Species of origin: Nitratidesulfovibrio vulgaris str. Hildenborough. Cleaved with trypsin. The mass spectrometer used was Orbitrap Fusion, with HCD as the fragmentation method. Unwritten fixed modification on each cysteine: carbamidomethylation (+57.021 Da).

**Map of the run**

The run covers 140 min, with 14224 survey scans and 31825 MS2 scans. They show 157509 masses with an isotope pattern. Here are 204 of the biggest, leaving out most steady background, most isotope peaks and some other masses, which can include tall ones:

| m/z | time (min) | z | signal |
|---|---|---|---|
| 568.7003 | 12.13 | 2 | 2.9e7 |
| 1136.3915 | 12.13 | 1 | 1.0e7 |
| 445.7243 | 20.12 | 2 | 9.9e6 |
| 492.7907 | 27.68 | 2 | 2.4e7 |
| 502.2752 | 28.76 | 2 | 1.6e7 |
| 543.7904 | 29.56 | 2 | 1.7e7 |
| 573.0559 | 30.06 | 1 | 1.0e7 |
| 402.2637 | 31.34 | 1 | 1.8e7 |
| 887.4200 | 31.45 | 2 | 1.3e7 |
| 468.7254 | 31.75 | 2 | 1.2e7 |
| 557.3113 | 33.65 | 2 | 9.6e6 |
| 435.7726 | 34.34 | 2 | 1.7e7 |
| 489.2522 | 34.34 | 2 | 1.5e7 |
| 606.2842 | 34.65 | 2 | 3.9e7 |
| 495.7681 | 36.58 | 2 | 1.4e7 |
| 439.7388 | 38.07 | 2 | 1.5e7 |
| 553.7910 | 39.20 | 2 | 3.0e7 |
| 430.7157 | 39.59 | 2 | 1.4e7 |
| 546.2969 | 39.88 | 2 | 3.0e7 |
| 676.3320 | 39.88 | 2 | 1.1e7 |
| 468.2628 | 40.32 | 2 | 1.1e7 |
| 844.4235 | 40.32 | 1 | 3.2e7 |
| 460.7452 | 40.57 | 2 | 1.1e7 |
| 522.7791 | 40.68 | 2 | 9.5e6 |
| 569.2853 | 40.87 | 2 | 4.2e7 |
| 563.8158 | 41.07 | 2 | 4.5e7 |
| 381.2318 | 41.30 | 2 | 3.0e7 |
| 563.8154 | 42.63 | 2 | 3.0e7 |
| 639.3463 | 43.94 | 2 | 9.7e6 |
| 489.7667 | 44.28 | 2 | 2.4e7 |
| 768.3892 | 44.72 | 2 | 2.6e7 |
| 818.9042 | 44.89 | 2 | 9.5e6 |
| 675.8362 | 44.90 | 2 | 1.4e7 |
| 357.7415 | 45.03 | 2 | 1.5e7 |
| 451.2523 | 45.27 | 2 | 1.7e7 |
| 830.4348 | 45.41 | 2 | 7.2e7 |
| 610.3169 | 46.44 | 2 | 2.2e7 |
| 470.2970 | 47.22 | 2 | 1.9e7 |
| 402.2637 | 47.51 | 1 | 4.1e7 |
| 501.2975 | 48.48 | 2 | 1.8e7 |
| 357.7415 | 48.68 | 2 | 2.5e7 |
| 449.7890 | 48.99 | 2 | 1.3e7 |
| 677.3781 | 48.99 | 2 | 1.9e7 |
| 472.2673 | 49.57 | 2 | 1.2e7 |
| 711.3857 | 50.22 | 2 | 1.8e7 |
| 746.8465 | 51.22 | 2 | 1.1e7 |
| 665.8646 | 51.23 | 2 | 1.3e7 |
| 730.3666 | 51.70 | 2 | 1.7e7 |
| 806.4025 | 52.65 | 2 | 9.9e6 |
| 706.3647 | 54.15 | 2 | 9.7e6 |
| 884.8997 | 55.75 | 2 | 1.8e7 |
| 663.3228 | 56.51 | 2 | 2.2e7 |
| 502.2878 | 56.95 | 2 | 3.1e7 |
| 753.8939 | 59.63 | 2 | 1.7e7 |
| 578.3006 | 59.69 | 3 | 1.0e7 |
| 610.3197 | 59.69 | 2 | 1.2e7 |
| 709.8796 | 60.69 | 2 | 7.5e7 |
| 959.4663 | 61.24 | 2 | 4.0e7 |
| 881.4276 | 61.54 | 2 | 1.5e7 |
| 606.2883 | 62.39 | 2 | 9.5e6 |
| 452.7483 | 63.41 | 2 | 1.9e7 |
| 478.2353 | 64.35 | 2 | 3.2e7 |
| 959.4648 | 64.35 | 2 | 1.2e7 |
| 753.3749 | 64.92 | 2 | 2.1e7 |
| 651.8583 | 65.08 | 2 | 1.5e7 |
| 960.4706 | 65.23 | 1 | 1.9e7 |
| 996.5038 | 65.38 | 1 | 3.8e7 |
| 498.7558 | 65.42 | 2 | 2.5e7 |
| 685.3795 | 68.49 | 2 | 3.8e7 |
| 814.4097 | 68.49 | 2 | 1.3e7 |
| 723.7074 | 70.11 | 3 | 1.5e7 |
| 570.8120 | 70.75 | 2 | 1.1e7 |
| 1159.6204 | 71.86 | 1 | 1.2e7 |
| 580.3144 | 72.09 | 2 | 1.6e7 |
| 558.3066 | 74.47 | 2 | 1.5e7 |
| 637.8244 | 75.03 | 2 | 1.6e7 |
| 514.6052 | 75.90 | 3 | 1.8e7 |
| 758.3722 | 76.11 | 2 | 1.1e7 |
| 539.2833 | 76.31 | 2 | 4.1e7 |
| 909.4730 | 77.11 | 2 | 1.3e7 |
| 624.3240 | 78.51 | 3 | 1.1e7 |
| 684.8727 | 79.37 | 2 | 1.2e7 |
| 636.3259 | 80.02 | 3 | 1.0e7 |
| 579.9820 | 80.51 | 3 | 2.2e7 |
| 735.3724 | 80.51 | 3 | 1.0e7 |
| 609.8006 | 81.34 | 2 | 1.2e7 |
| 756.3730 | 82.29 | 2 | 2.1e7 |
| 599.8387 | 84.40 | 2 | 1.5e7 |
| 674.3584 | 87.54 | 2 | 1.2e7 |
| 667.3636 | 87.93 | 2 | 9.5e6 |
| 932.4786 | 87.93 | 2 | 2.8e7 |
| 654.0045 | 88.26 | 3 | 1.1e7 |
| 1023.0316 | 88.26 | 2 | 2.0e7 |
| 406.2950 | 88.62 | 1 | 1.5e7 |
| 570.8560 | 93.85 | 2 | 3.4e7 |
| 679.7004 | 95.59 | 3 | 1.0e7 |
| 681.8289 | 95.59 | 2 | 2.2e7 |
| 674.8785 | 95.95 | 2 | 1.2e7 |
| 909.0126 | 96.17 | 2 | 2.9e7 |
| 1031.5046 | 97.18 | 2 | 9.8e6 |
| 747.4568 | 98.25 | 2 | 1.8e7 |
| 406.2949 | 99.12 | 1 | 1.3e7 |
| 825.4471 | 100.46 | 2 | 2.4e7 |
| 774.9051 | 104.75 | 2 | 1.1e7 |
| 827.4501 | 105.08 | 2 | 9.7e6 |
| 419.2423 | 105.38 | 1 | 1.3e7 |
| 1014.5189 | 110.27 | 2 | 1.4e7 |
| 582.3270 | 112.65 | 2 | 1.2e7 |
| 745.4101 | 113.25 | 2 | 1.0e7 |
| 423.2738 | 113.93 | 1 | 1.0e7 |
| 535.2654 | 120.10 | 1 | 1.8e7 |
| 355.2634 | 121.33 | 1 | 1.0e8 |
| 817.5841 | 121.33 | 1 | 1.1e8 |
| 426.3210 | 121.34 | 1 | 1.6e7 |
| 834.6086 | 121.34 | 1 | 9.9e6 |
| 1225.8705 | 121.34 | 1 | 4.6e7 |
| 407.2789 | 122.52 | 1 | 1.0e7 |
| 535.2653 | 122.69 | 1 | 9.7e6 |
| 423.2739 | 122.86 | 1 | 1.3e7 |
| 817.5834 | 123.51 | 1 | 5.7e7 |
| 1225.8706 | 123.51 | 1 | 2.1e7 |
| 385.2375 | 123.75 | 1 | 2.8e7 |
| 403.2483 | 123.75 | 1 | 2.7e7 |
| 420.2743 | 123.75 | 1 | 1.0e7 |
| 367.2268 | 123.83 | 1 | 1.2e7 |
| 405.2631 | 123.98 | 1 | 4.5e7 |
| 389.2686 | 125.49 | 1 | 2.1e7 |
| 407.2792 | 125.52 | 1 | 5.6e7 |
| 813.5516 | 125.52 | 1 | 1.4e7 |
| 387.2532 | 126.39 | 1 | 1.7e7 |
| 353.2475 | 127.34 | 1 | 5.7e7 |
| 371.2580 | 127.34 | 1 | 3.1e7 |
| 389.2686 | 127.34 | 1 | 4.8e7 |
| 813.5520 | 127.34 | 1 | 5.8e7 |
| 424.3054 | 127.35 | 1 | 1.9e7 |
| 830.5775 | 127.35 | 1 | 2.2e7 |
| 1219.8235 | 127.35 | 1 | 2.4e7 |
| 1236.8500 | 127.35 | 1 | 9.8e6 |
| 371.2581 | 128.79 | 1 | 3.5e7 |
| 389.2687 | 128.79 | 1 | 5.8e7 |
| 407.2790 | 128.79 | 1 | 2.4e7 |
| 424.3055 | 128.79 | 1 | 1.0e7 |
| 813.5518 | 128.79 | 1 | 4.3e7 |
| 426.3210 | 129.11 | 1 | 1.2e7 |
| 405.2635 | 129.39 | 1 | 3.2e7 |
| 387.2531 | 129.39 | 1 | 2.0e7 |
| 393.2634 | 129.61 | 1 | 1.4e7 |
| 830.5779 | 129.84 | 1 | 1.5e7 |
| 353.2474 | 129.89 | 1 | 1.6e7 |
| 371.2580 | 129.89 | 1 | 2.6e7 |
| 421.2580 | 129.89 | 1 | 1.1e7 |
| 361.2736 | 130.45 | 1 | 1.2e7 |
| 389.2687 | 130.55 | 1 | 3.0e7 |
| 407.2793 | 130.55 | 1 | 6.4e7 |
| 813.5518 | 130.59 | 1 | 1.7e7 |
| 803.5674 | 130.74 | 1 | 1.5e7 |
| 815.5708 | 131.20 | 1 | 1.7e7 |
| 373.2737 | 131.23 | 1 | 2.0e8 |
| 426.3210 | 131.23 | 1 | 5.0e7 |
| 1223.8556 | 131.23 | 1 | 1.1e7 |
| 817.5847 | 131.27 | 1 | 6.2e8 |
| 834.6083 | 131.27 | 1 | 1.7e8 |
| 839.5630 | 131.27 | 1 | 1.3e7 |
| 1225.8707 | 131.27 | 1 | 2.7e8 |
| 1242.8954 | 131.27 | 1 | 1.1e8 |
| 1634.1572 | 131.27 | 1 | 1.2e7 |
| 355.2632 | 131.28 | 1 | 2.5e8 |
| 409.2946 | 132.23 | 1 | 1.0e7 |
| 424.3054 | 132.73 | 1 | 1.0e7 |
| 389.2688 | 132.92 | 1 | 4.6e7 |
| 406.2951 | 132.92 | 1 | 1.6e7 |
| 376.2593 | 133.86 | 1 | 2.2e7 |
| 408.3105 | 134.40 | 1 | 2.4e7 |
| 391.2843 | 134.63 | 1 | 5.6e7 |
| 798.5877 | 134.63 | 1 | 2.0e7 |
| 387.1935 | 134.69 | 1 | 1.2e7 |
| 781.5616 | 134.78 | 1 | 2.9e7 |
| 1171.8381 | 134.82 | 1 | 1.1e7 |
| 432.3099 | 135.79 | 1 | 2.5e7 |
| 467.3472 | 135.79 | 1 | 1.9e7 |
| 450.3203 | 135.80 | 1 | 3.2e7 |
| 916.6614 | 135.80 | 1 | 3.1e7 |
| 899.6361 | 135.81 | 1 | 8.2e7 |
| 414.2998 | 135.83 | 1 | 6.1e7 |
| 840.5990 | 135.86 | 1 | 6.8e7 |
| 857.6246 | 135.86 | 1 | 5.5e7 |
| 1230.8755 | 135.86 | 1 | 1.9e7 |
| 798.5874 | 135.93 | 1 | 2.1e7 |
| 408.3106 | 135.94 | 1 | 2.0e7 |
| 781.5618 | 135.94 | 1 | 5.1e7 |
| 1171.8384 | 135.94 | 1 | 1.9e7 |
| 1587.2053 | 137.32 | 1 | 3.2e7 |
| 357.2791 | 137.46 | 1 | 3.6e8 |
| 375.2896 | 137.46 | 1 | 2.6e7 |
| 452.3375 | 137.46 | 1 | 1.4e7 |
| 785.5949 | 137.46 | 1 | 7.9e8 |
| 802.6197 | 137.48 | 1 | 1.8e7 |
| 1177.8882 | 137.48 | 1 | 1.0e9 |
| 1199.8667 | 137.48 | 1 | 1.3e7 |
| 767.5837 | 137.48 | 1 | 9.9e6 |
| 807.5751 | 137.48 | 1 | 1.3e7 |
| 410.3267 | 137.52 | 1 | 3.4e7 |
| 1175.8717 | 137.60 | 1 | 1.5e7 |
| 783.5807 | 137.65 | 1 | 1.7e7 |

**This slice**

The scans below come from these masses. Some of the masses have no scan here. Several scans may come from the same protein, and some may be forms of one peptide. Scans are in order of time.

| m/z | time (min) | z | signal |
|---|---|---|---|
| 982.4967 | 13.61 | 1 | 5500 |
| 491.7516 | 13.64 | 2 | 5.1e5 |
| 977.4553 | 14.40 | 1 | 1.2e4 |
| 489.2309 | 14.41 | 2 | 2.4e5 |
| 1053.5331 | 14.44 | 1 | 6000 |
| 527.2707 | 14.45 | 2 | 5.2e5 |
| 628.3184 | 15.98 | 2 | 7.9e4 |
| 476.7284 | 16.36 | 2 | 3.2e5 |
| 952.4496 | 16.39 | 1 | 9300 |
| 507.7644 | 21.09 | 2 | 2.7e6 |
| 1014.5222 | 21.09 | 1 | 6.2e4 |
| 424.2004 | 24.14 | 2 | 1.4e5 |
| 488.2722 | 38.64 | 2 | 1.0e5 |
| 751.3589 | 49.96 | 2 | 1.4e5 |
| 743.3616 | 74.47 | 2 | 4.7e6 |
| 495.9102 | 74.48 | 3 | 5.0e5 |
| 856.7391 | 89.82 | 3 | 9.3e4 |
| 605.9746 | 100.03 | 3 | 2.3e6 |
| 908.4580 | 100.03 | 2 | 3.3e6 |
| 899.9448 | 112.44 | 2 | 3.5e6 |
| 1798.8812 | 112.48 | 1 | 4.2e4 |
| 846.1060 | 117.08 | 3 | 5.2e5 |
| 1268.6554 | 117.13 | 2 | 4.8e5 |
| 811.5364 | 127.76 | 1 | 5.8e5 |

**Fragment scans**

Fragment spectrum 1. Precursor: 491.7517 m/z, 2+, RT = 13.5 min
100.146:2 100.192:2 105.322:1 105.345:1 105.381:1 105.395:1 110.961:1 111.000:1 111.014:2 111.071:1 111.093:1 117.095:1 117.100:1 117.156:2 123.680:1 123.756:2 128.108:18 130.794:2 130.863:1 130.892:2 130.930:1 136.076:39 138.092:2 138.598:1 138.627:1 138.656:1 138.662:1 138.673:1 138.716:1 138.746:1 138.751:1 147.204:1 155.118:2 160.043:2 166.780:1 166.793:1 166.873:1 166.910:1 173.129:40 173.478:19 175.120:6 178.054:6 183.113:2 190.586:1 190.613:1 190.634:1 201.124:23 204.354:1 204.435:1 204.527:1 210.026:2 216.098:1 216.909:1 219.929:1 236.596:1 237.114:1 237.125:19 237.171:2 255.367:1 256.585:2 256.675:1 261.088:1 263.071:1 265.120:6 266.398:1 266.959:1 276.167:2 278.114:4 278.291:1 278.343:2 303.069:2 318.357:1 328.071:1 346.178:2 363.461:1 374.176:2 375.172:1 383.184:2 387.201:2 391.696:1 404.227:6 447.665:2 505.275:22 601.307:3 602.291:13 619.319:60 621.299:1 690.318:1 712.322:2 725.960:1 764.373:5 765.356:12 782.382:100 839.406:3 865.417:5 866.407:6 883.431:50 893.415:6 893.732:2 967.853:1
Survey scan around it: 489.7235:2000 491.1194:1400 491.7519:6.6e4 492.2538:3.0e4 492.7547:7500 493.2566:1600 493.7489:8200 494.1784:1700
Ranking:
- VTYNTQTR (0.99)
Identified fragments: 782.38 [y(6)], 619.32 [y(5)], 883.43 [y(7)], 173.13 [a(2)], 136.08 [immonium Y], 201.12 [b(2)], 505.28 [y(4)], 237.13 [internal TY-28], 602.29 [y(5)-17], 765.36 [y(6)-17], 175.12 [y(1)], 866.41 [y(7)-17], 404.23 [y(3)], 265.12 [internal TY], 865.42 [y(7)-18], 764.37 [y(6)-18], 278.11 [internal YN], 601.31 [y(5)-18], 276.17 [y(2)], 346.18 [b(3)-18], 183.11 [b(2)-18], 387.20 [y(3)-17], 383.18 [y(6)-17^2], 391.70 [y(6)^2], 690.32 [b(6)-17], 216.10 [internal NT]

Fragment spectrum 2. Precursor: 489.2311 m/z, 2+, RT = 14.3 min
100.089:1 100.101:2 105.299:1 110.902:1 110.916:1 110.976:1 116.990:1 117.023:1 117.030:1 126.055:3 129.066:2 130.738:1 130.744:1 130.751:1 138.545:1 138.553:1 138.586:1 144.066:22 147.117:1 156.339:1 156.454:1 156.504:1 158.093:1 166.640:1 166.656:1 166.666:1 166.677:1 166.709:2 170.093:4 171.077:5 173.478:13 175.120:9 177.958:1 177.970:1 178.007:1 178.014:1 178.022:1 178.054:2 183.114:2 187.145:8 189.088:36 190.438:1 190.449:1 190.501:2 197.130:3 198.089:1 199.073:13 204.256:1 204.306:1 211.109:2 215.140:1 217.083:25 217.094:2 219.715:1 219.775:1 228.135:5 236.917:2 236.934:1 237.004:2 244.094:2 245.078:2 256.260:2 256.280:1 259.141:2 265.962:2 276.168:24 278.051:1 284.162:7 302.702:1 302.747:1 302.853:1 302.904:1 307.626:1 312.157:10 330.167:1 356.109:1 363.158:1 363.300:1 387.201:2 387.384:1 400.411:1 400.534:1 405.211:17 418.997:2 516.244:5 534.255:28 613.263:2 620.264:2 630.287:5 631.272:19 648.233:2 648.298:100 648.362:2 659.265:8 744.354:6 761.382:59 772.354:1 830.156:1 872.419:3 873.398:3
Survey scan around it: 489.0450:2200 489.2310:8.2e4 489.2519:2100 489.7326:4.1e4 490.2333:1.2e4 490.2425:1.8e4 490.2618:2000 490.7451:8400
Ranking:
- DTLNEETR (0.99)
Identified fragments: 648.30 [y(5)], 761.38 [y(6)], 189.09 [a(2)], 534.26 [y(4)], 217.08 [b(2)], 276.17 [y(2)], 631.27 [y(5)-17], 405.21 [y(3)], 199.07 [b(2)-18], 312.16 [b(3)-18], 175.12 [y(1)], 187.15 [internal TL-28], 744.35 [y(6)-17], 630.29 [y(5)-18], 228.14 [internal LN], 516.24 [y(4)-18], 197.13 [internal TL-18], 259.14 [y(2)-17], 244.09 [internal NE], 387.20 [y(3)-18], 215.14 [internal TL], 158.09 [y(1)-17], 330.17 [b(3)]

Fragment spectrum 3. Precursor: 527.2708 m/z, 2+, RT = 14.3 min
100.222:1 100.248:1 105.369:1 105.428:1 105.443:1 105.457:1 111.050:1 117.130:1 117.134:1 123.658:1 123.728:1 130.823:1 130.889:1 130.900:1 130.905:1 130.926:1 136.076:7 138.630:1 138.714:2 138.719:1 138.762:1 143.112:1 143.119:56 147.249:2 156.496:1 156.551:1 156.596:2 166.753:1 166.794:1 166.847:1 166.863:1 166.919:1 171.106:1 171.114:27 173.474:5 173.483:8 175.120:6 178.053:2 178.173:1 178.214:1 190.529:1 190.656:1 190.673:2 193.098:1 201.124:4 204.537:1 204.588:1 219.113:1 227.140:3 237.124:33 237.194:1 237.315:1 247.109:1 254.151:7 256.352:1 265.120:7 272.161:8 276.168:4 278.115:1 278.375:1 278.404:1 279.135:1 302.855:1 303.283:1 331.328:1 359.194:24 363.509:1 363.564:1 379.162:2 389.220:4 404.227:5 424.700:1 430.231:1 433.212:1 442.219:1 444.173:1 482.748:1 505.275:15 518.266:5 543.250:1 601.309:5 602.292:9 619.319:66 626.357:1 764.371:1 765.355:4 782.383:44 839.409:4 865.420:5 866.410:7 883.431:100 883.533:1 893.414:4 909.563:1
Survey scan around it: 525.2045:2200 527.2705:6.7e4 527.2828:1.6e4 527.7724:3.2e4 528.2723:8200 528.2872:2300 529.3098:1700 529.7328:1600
Compared with scan 1, the neutral mass is about 71.04 Da heavier. Shared peaks include scan 1's y(1), y(2), y(3), y(4), y(5), y(6) and y(7). Moved by the same mass: that scan's b(2) to 272.16 (b(3) here).
Ranking:
- AVTYNTQTR (0.99)
Identified fragments: 883.43 [y(7)], 619.32 [y(5)], 143.12 [a(2)], 782.38 [y(6)], 237.12 [internal TY-28], 171.11 [b(2)], 505.28 [y(4)], 602.29 [y(5)-17], 272.16 [b(3)], 866.41 [y(7)-17], 265.12 [internal TY], 136.08 [immonium Y], 254.15 [b(3)-18], 175.12 [y(1)], 601.31 [y(5)-18], 404.23 [y(3)], 865.42 [y(7)-18], 518.27 [precursor-18^2], 765.36 [y(6)-17], 276.17 [y(2)], 201.12 [internal VT], 379.16 [internal TYN], 442.22 [y(7)^2], 278.12 [internal YN], 482.75 [y(8)-18^2], 764.37 [y(6)-18], 433.21 [y(7)-18^2], 247.11 [internal TY-18]

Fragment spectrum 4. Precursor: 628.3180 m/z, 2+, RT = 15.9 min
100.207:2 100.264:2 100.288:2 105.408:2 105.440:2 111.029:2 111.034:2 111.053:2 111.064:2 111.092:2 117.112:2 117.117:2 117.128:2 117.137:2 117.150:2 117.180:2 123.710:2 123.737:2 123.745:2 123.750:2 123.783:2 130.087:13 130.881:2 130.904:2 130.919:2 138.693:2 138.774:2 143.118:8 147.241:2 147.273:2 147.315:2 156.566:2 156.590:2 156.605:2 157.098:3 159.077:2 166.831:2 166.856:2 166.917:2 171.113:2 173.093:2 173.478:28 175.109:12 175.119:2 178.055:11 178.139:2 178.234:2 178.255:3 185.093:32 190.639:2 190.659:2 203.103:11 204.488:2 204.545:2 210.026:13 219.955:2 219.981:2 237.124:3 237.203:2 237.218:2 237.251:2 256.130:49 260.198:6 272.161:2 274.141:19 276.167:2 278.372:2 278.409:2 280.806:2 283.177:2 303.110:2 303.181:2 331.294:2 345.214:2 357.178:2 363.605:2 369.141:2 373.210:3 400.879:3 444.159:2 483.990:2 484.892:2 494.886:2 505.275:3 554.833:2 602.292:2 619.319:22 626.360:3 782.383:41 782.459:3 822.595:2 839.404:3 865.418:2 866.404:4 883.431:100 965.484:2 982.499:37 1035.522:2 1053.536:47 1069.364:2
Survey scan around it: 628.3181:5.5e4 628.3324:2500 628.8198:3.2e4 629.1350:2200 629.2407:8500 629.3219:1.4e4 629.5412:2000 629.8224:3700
Compared with scan 3, the neutral mass is about 202.09 Da heavier. Recurring here: scan 3's y(1), y(2), y(4), y(5), y(6) and y(7). Moved by the same mass: scan 3's b(2) to 373.21 (b(4) here).
Ranking:
- TTAVTYNTQTR (0.99)
Identified fragments: 883.43 [y(7)], 256.13 [b(3)-18], 1053.54 [y(9)], 782.38 [y(6)], 982.50 [y(8)], 185.09 [b(2)-18], 619.32 [y(5)], 274.14 [b(3)], 175.11 [a(2)], 203.10 [b(2)], 143.12 [internal AV-28], 866.40 [y(7)-17], 505.28 [y(4)], 373.21 [b(4)], 171.11 [internal AV], 345.21 [a(4)], 602.29 [y(5)-17], 173.09 [internal TA], 272.16 [internal TAV], 175.12 [y(1)], 276.17 [y(2)], 865.42 [y(7)-18], 1035.52 [y(9)-18]

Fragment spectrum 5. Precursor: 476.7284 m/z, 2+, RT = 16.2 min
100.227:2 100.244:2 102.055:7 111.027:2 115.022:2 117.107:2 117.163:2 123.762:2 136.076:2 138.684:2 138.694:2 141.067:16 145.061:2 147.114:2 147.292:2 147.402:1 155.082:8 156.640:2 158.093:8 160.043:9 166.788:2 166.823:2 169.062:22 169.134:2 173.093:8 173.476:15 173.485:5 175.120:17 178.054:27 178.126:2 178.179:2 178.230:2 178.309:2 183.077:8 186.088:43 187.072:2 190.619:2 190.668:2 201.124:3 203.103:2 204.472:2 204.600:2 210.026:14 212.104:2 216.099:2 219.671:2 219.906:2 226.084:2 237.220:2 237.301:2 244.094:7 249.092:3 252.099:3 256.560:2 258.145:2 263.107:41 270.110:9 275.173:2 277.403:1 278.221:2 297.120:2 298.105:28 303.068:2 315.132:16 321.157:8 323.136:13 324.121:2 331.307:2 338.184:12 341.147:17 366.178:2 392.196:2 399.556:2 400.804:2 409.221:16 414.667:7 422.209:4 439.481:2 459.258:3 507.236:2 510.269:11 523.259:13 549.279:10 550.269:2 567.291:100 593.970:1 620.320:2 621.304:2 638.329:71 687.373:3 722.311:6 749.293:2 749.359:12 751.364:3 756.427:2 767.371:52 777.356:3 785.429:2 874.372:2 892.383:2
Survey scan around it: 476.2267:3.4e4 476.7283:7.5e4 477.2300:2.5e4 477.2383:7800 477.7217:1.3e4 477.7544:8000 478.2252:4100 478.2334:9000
Ranking:
- ANEAGTAYR (0.99)
Identified fragments: 567.29 [y(5)], 638.33 [y(6)], 767.37 [y(7)], 186.09 [b(2)], 298.11 [b(3)-17], 169.06 [b(2)-17], 175.12 [y(1)], 315.13 [b(3)], 409.22 [y(3)], 338.18 [y(2)], 749.36 [y(7)-18], 510.27 [y(4)], 549.28 [y(5)-18], 158.09 [a(2)], 155.08 [internal TA-18], 321.16 [y(2)-17], 173.09 [internal TA], 102.06 [immonium E], 244.09 [internal NE], 392.20 [y(3)-17], 216.10 [internal NE-28], 620.32 [y(6)-18], 297.12 [b(3)-18], 550.27 [y(5)-17], 621.30 [y(6)-17], 136.08 [immonium Y], 226.08 [internal NE-18]

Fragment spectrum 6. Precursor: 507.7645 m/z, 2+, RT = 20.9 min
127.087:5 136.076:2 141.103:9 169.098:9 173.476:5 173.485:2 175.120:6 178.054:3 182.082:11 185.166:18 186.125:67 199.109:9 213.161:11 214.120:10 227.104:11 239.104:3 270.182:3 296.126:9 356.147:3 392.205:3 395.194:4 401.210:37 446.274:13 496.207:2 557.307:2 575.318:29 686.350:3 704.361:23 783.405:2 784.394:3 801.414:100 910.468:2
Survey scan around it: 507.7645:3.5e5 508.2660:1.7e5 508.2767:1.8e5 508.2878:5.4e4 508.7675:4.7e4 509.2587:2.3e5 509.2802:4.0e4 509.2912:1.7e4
Ranking:
- NVPEEGTIR (0.99)
Identified fragments: 801.41 [y(7)], 186.13 [a(2)], 401.21 [y(7)^2], 575.32 [y(5)], 704.36 [y(6)], 446.27 [y(4)], 227.10 [internal PE], 214.12 [b(2)], 199.11 [internal PE-28], 175.12 [y(1)], 356.15 [internal PEE], 392.21 [y(7)-18^2], 686.35 [y(6)-18], 784.39 [y(7)-17], 783.41 [y(7)-18], 557.31 [y(5)-18]

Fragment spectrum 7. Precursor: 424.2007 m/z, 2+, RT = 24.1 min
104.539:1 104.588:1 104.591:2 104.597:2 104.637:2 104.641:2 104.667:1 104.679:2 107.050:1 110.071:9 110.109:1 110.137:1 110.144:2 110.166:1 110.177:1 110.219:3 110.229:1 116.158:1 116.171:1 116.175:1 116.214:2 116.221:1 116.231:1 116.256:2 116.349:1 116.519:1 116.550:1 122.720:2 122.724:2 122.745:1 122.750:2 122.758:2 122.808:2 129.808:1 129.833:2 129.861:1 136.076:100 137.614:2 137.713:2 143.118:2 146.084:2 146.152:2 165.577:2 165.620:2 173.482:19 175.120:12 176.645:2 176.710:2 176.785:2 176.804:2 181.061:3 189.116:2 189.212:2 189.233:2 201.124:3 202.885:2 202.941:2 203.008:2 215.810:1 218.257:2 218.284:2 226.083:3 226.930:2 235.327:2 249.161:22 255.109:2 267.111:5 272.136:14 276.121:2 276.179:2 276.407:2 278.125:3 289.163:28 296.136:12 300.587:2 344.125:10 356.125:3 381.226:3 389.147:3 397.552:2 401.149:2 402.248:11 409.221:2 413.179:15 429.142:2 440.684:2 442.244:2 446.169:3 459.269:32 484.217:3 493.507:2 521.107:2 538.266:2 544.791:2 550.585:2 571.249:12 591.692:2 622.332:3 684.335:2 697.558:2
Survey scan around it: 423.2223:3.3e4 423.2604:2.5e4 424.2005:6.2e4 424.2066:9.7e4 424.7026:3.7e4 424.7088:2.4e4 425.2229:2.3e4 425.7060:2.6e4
Ranking:
- YLSAHEQ (0.65)
- something else (0.35)
Identified fragments: 136.08 [immonium Y], 249.16 [a(2)], 413.18 [y(3)], 296.14 [internal SAH], 571.25 [y(5)], 110.07 [immonium H], 278.13 [internal SAH-18], 484.22 [y(4)], 684.34 [y(6)], 276.12 [y(2)], 409.22 [internal LSAH]

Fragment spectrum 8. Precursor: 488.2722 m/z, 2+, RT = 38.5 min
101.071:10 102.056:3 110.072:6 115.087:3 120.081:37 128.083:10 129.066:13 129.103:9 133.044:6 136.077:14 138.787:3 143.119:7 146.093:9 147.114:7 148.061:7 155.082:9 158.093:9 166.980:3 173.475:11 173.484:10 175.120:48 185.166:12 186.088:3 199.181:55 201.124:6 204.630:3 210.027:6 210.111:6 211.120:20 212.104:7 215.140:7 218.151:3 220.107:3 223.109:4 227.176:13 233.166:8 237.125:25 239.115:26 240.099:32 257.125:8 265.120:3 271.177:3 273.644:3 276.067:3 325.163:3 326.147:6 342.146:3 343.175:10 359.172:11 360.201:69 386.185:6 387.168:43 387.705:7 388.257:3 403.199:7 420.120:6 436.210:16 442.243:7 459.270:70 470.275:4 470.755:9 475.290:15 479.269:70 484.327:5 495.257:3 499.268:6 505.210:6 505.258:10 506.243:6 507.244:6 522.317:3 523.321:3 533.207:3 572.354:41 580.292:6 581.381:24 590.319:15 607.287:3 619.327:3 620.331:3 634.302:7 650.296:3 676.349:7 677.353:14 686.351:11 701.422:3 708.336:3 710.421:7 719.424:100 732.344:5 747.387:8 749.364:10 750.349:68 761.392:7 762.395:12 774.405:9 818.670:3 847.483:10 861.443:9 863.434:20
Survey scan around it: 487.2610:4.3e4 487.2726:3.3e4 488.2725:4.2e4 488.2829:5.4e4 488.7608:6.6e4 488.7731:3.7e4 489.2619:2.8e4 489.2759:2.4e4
Ranking:
- QQFLVGQR (0.99)
Identified fragments: 719.42 [y(6)], 459.27 [y(4)], 479.27 [precursor-18^2], 360.20 [y(3)], 175.12 [y(1)], 387.17 [b(3)-17], 572.35 [y(5)], 120.08 [immonium F], 240.10 [b(2)-17], 239.12 [b(2)-18], 343.18 [y(3)-17], 101.07 [a(1)], 847.48 [y(7)], 158.09 [y(1)-17], 257.13 [b(2)], 442.24 [y(4)-17], 386.19 [b(3)-18], 499.27 [b(4)-18], 186.09 [internal GQ]

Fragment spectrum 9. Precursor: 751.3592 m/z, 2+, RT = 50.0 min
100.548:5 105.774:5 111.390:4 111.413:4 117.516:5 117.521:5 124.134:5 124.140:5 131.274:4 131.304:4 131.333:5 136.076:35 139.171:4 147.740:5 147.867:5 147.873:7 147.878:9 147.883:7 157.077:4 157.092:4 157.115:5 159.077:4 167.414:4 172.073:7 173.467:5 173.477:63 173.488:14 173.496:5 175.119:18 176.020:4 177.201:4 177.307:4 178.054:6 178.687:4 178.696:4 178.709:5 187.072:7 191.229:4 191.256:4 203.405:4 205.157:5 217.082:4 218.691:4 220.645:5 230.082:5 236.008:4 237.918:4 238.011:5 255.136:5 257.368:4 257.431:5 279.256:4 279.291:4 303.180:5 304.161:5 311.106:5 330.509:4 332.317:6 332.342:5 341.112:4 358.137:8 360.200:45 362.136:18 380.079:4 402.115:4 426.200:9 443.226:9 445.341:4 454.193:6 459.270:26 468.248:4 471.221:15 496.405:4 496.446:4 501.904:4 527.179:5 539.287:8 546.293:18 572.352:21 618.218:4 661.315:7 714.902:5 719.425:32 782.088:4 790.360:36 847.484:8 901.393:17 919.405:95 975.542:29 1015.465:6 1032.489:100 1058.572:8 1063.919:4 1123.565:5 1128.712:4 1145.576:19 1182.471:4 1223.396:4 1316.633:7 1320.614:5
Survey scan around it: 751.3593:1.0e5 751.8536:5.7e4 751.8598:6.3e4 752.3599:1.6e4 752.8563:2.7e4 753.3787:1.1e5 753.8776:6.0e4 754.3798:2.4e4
Against scan 8, the neutral mass is about 526.17 Da heavier. The peaks in common include scan 8's y(1), y(3), y(4), y(5), y(6) and y(7).
Ranking:
- DTYM(+15.99)QQFLVGQR (0.99)
Identified fragments: 360.20 [y(3)], 136.08 [immonium Y], 719.43 [y(6)], 975.54 [y(8)], 459.27 [y(4)], 572.35 [y(5)], 175.12 [y(1)], 362.14 [b(3)-18], 847.48 [y(7)], 1058.57 [y(9)-64], 303.18 [y(2)], 527.18 [b(4)], 217.08 [b(2)]
Likely also present: ADGNLLEEDELER [z=2] - 187.07 [b(2)], 304.16 [y(2)], 358.14 [b(4)], 471.22 [b(5)], 546.29 [y(4)], 661.32 [y(5)], 790.36 [y(6)], 919.41 [y(7)], 1032.49 [y(8)], 1145.58 [y(9)], 1316.63 [y(11)]

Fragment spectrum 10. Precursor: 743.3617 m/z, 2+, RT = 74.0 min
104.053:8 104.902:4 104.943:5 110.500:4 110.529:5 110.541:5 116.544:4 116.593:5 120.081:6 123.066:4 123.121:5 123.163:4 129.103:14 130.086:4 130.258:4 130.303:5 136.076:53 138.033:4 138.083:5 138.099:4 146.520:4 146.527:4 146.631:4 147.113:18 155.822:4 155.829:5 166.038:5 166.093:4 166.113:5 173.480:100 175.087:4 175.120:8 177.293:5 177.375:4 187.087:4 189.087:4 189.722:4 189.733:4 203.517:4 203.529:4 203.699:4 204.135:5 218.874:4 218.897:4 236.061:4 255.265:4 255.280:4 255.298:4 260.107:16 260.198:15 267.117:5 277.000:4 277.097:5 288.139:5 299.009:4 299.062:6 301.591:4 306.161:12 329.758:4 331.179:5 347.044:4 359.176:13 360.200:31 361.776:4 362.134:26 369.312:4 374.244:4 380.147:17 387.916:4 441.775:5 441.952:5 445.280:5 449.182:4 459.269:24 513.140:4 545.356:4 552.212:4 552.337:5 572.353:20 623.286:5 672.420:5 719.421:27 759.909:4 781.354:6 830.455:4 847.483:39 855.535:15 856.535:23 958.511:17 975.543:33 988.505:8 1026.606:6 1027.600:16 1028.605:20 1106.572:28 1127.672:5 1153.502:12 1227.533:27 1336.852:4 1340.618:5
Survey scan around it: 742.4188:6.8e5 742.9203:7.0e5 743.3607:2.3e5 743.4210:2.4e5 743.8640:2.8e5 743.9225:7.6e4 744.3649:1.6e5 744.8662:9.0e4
Relative to scan 9, this peptide measures about 15.99 Da lighter. Recurring here: scan 9's y(1), y(3), y(4), y(5), y(6), y(7) and y(8).
Ranking:
- DTYMQQFLVGQR (0.99)
Identified fragments: 136.08 [immonium Y], 847.48 [y(7)], 975.54 [y(8)], 360.20 [y(3)], 1106.57 [y(9)], 719.42 [y(6)], 362.13 [b(3)-18], 459.27 [y(4)], 572.35 [y(5)], 380.15 [b(3)], 958.51 [y(8)-17], 104.05 [immonium M], 175.12 [y(1)], 120.08 [immonium F], 189.09 [a(2)], 830.46 [y(7)-17]
Likely also present: VGMAVGNPTLVAGLGK [z=2] - 147.11 [y(1)], 204.14 [y(2)], 288.14 [b(3)], 359.18 [b(4)], 374.24 [y(4)], 445.28 [y(5)], 855.54 [y(9)]

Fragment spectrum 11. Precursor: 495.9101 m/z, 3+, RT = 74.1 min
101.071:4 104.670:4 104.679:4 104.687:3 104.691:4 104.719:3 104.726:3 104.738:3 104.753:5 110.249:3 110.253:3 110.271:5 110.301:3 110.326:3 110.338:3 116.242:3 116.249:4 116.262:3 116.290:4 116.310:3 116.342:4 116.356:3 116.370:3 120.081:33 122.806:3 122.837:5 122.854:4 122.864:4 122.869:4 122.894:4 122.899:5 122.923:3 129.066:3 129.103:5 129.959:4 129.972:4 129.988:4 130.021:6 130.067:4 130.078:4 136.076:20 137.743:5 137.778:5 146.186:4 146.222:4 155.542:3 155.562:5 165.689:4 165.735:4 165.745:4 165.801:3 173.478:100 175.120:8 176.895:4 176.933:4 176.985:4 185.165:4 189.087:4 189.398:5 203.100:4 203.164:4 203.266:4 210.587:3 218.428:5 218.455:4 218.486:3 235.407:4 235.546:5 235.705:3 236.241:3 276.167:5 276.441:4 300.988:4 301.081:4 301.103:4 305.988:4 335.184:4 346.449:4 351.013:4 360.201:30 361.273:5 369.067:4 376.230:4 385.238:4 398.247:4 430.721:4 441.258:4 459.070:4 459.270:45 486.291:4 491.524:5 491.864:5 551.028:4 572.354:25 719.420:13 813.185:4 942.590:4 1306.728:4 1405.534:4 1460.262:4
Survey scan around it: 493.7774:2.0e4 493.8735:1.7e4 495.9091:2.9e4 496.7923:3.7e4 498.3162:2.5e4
Same neutral mass as scan 10, in a different charge state and at about the same time. The peaks in common include scan 10's y(1), y(3), y(4), y(5) and y(6).
Ranking:
- DTYMQQFLVGQR (0.90)
Identified fragments: 459.27 [y(4)], 120.08 [immonium F], 360.20 [y(3)], 572.35 [y(5)], 136.08 [immonium Y], 719.42 [y(6)], 175.12 [y(1)], 189.09 [a(2)], 441.26 [y(4)-18], 101.07 [immonium Q]

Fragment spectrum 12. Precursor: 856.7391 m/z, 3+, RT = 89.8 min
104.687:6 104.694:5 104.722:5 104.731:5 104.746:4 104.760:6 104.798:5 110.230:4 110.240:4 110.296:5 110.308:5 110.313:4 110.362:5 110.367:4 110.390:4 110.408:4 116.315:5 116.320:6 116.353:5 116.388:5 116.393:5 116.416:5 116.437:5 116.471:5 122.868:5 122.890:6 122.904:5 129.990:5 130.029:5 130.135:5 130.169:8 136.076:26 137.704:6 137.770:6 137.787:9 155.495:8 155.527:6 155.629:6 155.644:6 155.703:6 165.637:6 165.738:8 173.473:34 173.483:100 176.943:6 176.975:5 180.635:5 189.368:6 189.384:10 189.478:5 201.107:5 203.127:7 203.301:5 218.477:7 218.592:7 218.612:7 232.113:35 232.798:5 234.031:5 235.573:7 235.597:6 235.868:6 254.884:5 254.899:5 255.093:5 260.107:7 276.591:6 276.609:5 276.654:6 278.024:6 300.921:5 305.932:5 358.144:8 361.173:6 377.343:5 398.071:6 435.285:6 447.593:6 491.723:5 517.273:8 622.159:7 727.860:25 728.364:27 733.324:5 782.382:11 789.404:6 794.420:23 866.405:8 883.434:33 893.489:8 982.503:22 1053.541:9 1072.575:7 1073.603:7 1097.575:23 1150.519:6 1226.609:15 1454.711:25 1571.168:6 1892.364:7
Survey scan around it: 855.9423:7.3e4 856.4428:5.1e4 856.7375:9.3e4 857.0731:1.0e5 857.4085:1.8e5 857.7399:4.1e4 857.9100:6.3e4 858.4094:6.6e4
Against scan 4, the neutral mass is about 1312.57 Da heavier. The peaks in common include that scan's y(6), y(7), y(8) and y(9).
Ranking:
- YLSAHEQSSFYTTAVTYNTQTR (0.60)
- something else (0.40)
Identified fragments: 883.43 [y(7)], 136.08 [immonium Y], 982.50 [y(8)], 782.38 [y(6)], 1053.54 [y(9)], 866.41 [y(7)-17], 1150.52 [b(10)]

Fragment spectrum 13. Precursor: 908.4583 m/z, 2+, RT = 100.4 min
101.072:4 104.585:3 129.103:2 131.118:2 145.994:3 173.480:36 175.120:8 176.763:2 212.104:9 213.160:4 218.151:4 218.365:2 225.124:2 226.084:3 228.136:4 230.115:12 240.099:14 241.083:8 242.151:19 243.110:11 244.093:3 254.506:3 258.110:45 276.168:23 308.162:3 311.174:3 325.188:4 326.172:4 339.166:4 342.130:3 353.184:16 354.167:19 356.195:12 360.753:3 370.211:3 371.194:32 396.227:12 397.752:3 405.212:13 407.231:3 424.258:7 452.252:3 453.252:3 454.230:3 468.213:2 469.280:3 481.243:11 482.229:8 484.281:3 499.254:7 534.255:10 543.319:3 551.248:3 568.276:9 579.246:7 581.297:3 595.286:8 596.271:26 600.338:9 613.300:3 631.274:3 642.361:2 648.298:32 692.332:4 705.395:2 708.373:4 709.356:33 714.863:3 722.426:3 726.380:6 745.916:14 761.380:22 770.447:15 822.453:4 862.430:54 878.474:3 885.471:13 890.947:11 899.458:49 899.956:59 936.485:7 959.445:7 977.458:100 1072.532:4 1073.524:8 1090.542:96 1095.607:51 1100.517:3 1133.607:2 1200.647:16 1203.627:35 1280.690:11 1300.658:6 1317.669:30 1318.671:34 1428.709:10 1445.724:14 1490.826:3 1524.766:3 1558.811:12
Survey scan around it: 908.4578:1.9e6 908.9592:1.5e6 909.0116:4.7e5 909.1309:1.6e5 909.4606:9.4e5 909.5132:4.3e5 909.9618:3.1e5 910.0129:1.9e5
Compared with scan 2, the neutral mass is about 838.45 Da heavier. Recurring here: scan 2's y(1), y(2), y(3), y(4), y(5) and y(6).
Ranking:
- QELQNLLDTLNEETR (0.99)
Identified fragments: 977.46 [y(8)], 1090.54 [y(9)], 899.96 [precursor-17^2], 862.43 [y(7)], 899.46 [precursor-18^2], 258.11 [b(2)], 1203.63 [y(10)], 1318.67 [y(11) isotope], 709.36 [b(6)-17], 371.19 [b(3)], 648.30 [y(5)], 1317.67 [y(11)], 596.27 [b(5)-17], 276.17 [y(2)], 761.38 [y(6)], 354.17 [b(3)-17], 242.15 [internal LQ], 353.18 [b(3)-18], 240.10 [b(2)-18], 1445.72 [y(12)], 405.21 [y(3)], 356.20 [internal LQN], 230.12 [a(2)], 1558.81 [y(13)], 243.11 [internal QN], 481.24 [b(4)-18], 1428.71 [y(12)-17], 534.26 [y(4)], 482.23 [b(4)-17], 175.12 [y(1)], 241.08 [b(2)-17], 1073.52 [y(9)-17], 595.29 [b(5)-18], 936.49 [b(8)-18], 499.25 [b(4)], 959.45 [y(8)-18], 726.38 [b(6)], 101.07 [a(1)], 228.14 [internal NL], 1072.53 [y(9)-18], 708.37 [b(6)-18], 469.28 [internal LQNL], 631.27 [y(5)-17], 613.30 [b(5)], 244.09 [internal NE], 226.08 [internal NE-18]
Likely also present: VLNPLGQPIDGLGPLDAK [z=2] - 213.16 [b(2)], 218.15 [y(2)], 424.26 [b(4)], 543.32 [y(5)], 600.34 [y(6)], 722.43 [b(7)], 770.45 [y(8)], 885.47 [y(9)], 1095.61 [y(11)], 1280.69 [y(13)], 1490.83 [y(15)]

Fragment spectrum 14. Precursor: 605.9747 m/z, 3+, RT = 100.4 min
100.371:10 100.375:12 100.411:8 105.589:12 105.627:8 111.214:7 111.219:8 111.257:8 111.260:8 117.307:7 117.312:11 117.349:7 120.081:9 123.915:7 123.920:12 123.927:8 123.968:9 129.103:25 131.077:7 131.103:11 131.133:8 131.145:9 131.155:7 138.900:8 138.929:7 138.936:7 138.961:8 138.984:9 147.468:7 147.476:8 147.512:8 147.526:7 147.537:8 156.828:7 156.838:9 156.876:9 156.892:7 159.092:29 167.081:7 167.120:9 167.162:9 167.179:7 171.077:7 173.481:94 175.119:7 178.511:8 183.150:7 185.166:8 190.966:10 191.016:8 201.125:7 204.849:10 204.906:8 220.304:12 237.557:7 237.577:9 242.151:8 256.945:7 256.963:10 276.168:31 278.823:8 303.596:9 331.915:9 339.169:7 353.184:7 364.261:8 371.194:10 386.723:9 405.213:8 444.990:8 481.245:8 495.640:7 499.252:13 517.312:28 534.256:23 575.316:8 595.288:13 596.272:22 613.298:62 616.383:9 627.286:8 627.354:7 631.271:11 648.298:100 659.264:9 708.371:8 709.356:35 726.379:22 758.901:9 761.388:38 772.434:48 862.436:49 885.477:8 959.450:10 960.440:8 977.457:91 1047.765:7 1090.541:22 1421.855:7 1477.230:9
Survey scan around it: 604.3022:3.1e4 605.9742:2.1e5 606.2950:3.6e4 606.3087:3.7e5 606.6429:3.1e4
The same neutral mass as scan 13, in a different charge state and at about the same time. Recurring here: that scan's y(2), y(3), y(4), y(5), y(6), y(7), y(8) and y(9).
Ranking:
- QELQNLLDTLNEETR (0.99)
Identified fragments: 648.30 [y(5)], 977.46 [y(8)], 613.30 [b(5)], 862.44 [y(7)], 761.39 [y(6)], 709.36 [b(6)-17], 276.17 [y(2)], 534.26 [y(4)], 596.27 [b(5)-17], 1090.54 [y(9)], 726.38 [b(6)], 595.29 [b(5)-18], 499.25 [b(4)], 631.27 [y(5)-17], 959.45 [y(8)-18], 371.19 [b(3)], 481.25 [b(4)-18], 708.37 [b(6)-18], 960.44 [y(8)-17], 405.21 [y(3)], 242.15 [internal LQ], 353.18 [b(3)-18], 175.12 [y(1)]

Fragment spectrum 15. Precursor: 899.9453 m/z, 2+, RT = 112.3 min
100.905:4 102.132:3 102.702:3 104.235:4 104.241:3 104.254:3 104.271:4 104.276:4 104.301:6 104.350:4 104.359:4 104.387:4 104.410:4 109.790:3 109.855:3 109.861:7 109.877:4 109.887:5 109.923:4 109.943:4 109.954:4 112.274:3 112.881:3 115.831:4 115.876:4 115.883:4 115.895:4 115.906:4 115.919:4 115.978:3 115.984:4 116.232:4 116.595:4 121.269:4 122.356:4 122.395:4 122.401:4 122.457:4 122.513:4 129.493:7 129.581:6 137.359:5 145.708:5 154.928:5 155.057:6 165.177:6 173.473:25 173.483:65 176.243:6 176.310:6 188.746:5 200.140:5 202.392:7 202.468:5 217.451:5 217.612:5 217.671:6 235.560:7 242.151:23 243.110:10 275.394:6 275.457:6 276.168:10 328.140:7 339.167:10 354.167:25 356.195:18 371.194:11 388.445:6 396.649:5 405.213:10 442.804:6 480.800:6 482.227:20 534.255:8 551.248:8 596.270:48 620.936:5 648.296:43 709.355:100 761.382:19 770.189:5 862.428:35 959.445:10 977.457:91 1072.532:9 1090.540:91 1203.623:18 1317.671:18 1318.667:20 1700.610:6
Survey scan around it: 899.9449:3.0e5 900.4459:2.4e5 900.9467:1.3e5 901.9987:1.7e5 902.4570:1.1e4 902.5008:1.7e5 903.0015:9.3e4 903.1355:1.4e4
Against scan 13, this peptide measures about 17.03 Da lighter. Recurring here: that scan's y(4), y(5), y(6), y(7), y(8), y(9), y(10) and y(11). Shifted by that mass: that scan's b(3) to 354.17, b(4) to 482.23, b(5) to 596.27, b(6) to 709.36.
Ranking:
- (-17.03)-QELQNLLDTLNEETR (0.99)
Identified fragments: 709.36 [b(6)], 1090.54 [y(9)], 977.46 [y(8)], 596.27 [b(5)], 648.30 [y(5)], 862.43 [y(7)], 354.17 [b(3)], 242.15 [internal LQ], 1318.67 [y(11) isotope], 482.23 [b(4)], 761.38 [y(6)], 356.20 [internal LQN], 1317.67 [y(11)], 1203.62 [y(10)], 371.19 [internal ELQ], 276.17 [y(2)], 243.11 [internal QN], 959.45 [y(8)-18], 405.21 [y(3)], 1072.53 [y(9)-18], 534.26 [y(4)]

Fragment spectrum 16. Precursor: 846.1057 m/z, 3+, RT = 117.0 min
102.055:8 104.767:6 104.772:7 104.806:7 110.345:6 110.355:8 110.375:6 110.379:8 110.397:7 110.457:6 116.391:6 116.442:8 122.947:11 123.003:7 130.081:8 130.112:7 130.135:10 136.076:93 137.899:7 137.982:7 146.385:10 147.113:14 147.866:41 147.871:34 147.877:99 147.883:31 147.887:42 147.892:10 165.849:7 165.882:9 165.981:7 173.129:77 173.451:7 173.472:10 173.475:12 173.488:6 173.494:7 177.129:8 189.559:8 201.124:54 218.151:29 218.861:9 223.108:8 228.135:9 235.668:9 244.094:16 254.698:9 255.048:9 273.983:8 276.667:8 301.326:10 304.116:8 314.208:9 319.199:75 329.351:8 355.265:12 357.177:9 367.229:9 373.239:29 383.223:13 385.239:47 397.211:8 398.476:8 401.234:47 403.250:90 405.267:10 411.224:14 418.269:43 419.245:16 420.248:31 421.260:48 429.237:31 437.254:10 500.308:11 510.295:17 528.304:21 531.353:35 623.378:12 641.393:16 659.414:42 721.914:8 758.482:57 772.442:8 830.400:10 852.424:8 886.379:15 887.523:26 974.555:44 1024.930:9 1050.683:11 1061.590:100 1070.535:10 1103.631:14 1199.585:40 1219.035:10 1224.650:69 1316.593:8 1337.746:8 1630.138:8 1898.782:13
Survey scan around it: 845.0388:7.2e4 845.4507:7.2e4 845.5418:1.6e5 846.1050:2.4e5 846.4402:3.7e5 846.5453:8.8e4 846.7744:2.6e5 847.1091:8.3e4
Ranking:
- SLLDVLDAENELYSSEVQLVTAK (0.99)
Identified fragments: 1061.59 [y(10)], 136.08 [immonium Y], 173.13 [a(2)], 319.20 [y(3)], 1224.65 [y(11)], 758.48 [y(7)], 201.12 [b(2)], 974.56 [y(9)], 418.27 [y(4)], 659.41 [y(6)], 1199.59 [b(11)], 531.35 [y(5)], 429.24 [b(4)], 218.15 [y(2)], 887.52 [y(8)], 528.30 [b(5)], 510.30 [b(5)-18], 244.09 [internal EN], 641.39 [b(6)], 411.22 [b(4)-18], 147.11 [y(1)], 623.38 [b(6)-18], 500.31 [a(5)], 1070.54 [b(10)], 357.18 [internal NEL], 228.14 [internal VQ], 314.21 [b(3)], 102.06 [immonium E], 1337.75 [y(12)], 304.12 [internal SSE]

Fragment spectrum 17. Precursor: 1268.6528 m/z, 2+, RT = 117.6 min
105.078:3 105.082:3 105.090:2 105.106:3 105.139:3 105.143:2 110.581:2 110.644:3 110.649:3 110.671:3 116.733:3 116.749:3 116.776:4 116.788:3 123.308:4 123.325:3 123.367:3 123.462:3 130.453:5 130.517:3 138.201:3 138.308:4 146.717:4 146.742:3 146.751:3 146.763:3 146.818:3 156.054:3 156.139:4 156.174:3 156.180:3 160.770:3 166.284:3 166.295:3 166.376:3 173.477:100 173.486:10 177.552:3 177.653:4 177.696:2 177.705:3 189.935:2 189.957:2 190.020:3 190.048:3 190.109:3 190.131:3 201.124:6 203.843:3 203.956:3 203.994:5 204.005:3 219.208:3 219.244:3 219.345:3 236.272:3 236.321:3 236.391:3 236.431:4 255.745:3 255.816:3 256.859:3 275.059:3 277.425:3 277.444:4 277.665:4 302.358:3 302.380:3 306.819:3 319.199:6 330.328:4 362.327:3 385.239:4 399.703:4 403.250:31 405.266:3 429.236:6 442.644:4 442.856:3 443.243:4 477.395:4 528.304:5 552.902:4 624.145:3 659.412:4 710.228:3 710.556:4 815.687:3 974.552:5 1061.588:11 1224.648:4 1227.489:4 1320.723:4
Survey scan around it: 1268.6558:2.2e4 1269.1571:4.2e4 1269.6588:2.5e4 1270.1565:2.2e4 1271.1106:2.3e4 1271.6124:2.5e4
Same neutral mass as scan 16, at another charge. Recurring here: scan 16's b(2), b(4), b(5), y(3), y(6), y(9), y(10) and y(11).
Ranking:
- SLLDVLDAENELYSSEVQLVTAK (0.90)
Identified fragments: 1061.59 [y(10)], 429.24 [b(4)], 319.20 [y(3)], 201.12 [b(2)], 528.30 [b(5)], 974.55 [y(9)], 1224.65 [y(11)], 659.41 [y(6)]

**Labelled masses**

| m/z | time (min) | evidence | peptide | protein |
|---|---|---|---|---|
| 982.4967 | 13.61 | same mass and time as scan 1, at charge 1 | VTYNTQTR | Type I secretion outer membrane protein, TolC family (Q72DB6) |
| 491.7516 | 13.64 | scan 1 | VTYNTQTR | Type I secretion outer membrane protein, TolC family (Q72DB6) |
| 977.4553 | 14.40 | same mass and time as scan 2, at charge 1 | DTLNEETR | Type I secretion outer membrane protein, TolC family (Q72DB6) |
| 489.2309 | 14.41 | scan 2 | DTLNEETR | Type I secretion outer membrane protein, TolC family (Q72DB6) |
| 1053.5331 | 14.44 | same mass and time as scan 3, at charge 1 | AVTYNTQTR | Type I secretion outer membrane protein, TolC family (Q72DB6) |
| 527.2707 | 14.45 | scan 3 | AVTYNTQTR | Type I secretion outer membrane protein, TolC family (Q72DB6) |
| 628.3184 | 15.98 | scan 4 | TTAVTYNTQTR | Type I secretion outer membrane protein, TolC family (Q72DB6) |
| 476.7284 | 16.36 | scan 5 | ANEAGTAYR | Type I secretion outer membrane protein, TolC family (Q72DB6) |
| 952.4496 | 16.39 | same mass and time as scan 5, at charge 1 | ANEAGTAYR | Type I secretion outer membrane protein, TolC family (Q72DB6) |
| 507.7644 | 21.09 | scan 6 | NVPEEGTIR | Type I secretion outer membrane protein, TolC family (Q72DB6) |
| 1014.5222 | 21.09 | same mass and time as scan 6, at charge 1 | NVPEEGTIR | Type I secretion outer membrane protein, TolC family (Q72DB6) |
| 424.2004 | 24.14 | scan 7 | YLSAHEQ (uncertain) | Type I secretion outer membrane protein, TolC family (Q72DB6), if the peptide is right |
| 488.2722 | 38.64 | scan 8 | QQFLVGQR | Type I secretion outer membrane protein, TolC family (Q72DB6) |
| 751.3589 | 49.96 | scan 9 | DTYM(+15.99)QQFLVGQR | Type I secretion outer membrane protein, TolC family (Q72DB6) |
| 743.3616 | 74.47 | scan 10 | DTYMQQFLVGQR | Type I secretion outer membrane protein, TolC family (Q72DB6) |
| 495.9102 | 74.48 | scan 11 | DTYMQQFLVGQR | Type I secretion outer membrane protein, TolC family (Q72DB6) |
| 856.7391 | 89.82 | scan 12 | YLSAHEQSSFYTTAVTYNTQTR (uncertain) | Type I secretion outer membrane protein, TolC family (Q72DB6), if the peptide is right |
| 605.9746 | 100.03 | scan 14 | QELQNLLDTLNEETR | Type I secretion outer membrane protein, TolC family (Q72DB6) |
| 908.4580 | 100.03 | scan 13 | QELQNLLDTLNEETR | Type I secretion outer membrane protein, TolC family (Q72DB6) |
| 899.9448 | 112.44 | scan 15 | (-17.03)-QELQNLLDTLNEETR | Type I secretion outer membrane protein, TolC family (Q72DB6) |
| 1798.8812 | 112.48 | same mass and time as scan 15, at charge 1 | (-17.03)-QELQNLLDTLNEETR | Type I secretion outer membrane protein, TolC family (Q72DB6) |
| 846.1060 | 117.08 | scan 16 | SLLDVLDAENELYSSEVQLVTAK | Type I secretion outer membrane protein, TolC family (Q72DB6) |
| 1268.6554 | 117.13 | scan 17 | SLLDVLDAENELYSSEVQLVTAK | Type I secretion outer membrane protein, TolC family (Q72DB6) |
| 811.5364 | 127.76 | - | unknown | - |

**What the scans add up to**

- Scans 1, 2, 3, 4, 5, 6, 8, 9, 10, 11, 13, 14, 15, 16 and 17: 10 peptides of Type I secretion outer membrane protein, TolC family (DVU_1013, Q72DB6). These scans cover residues 342-356, 373-427 and 448-456 of its 456 residues. Scans 7 and 12 may belong here too.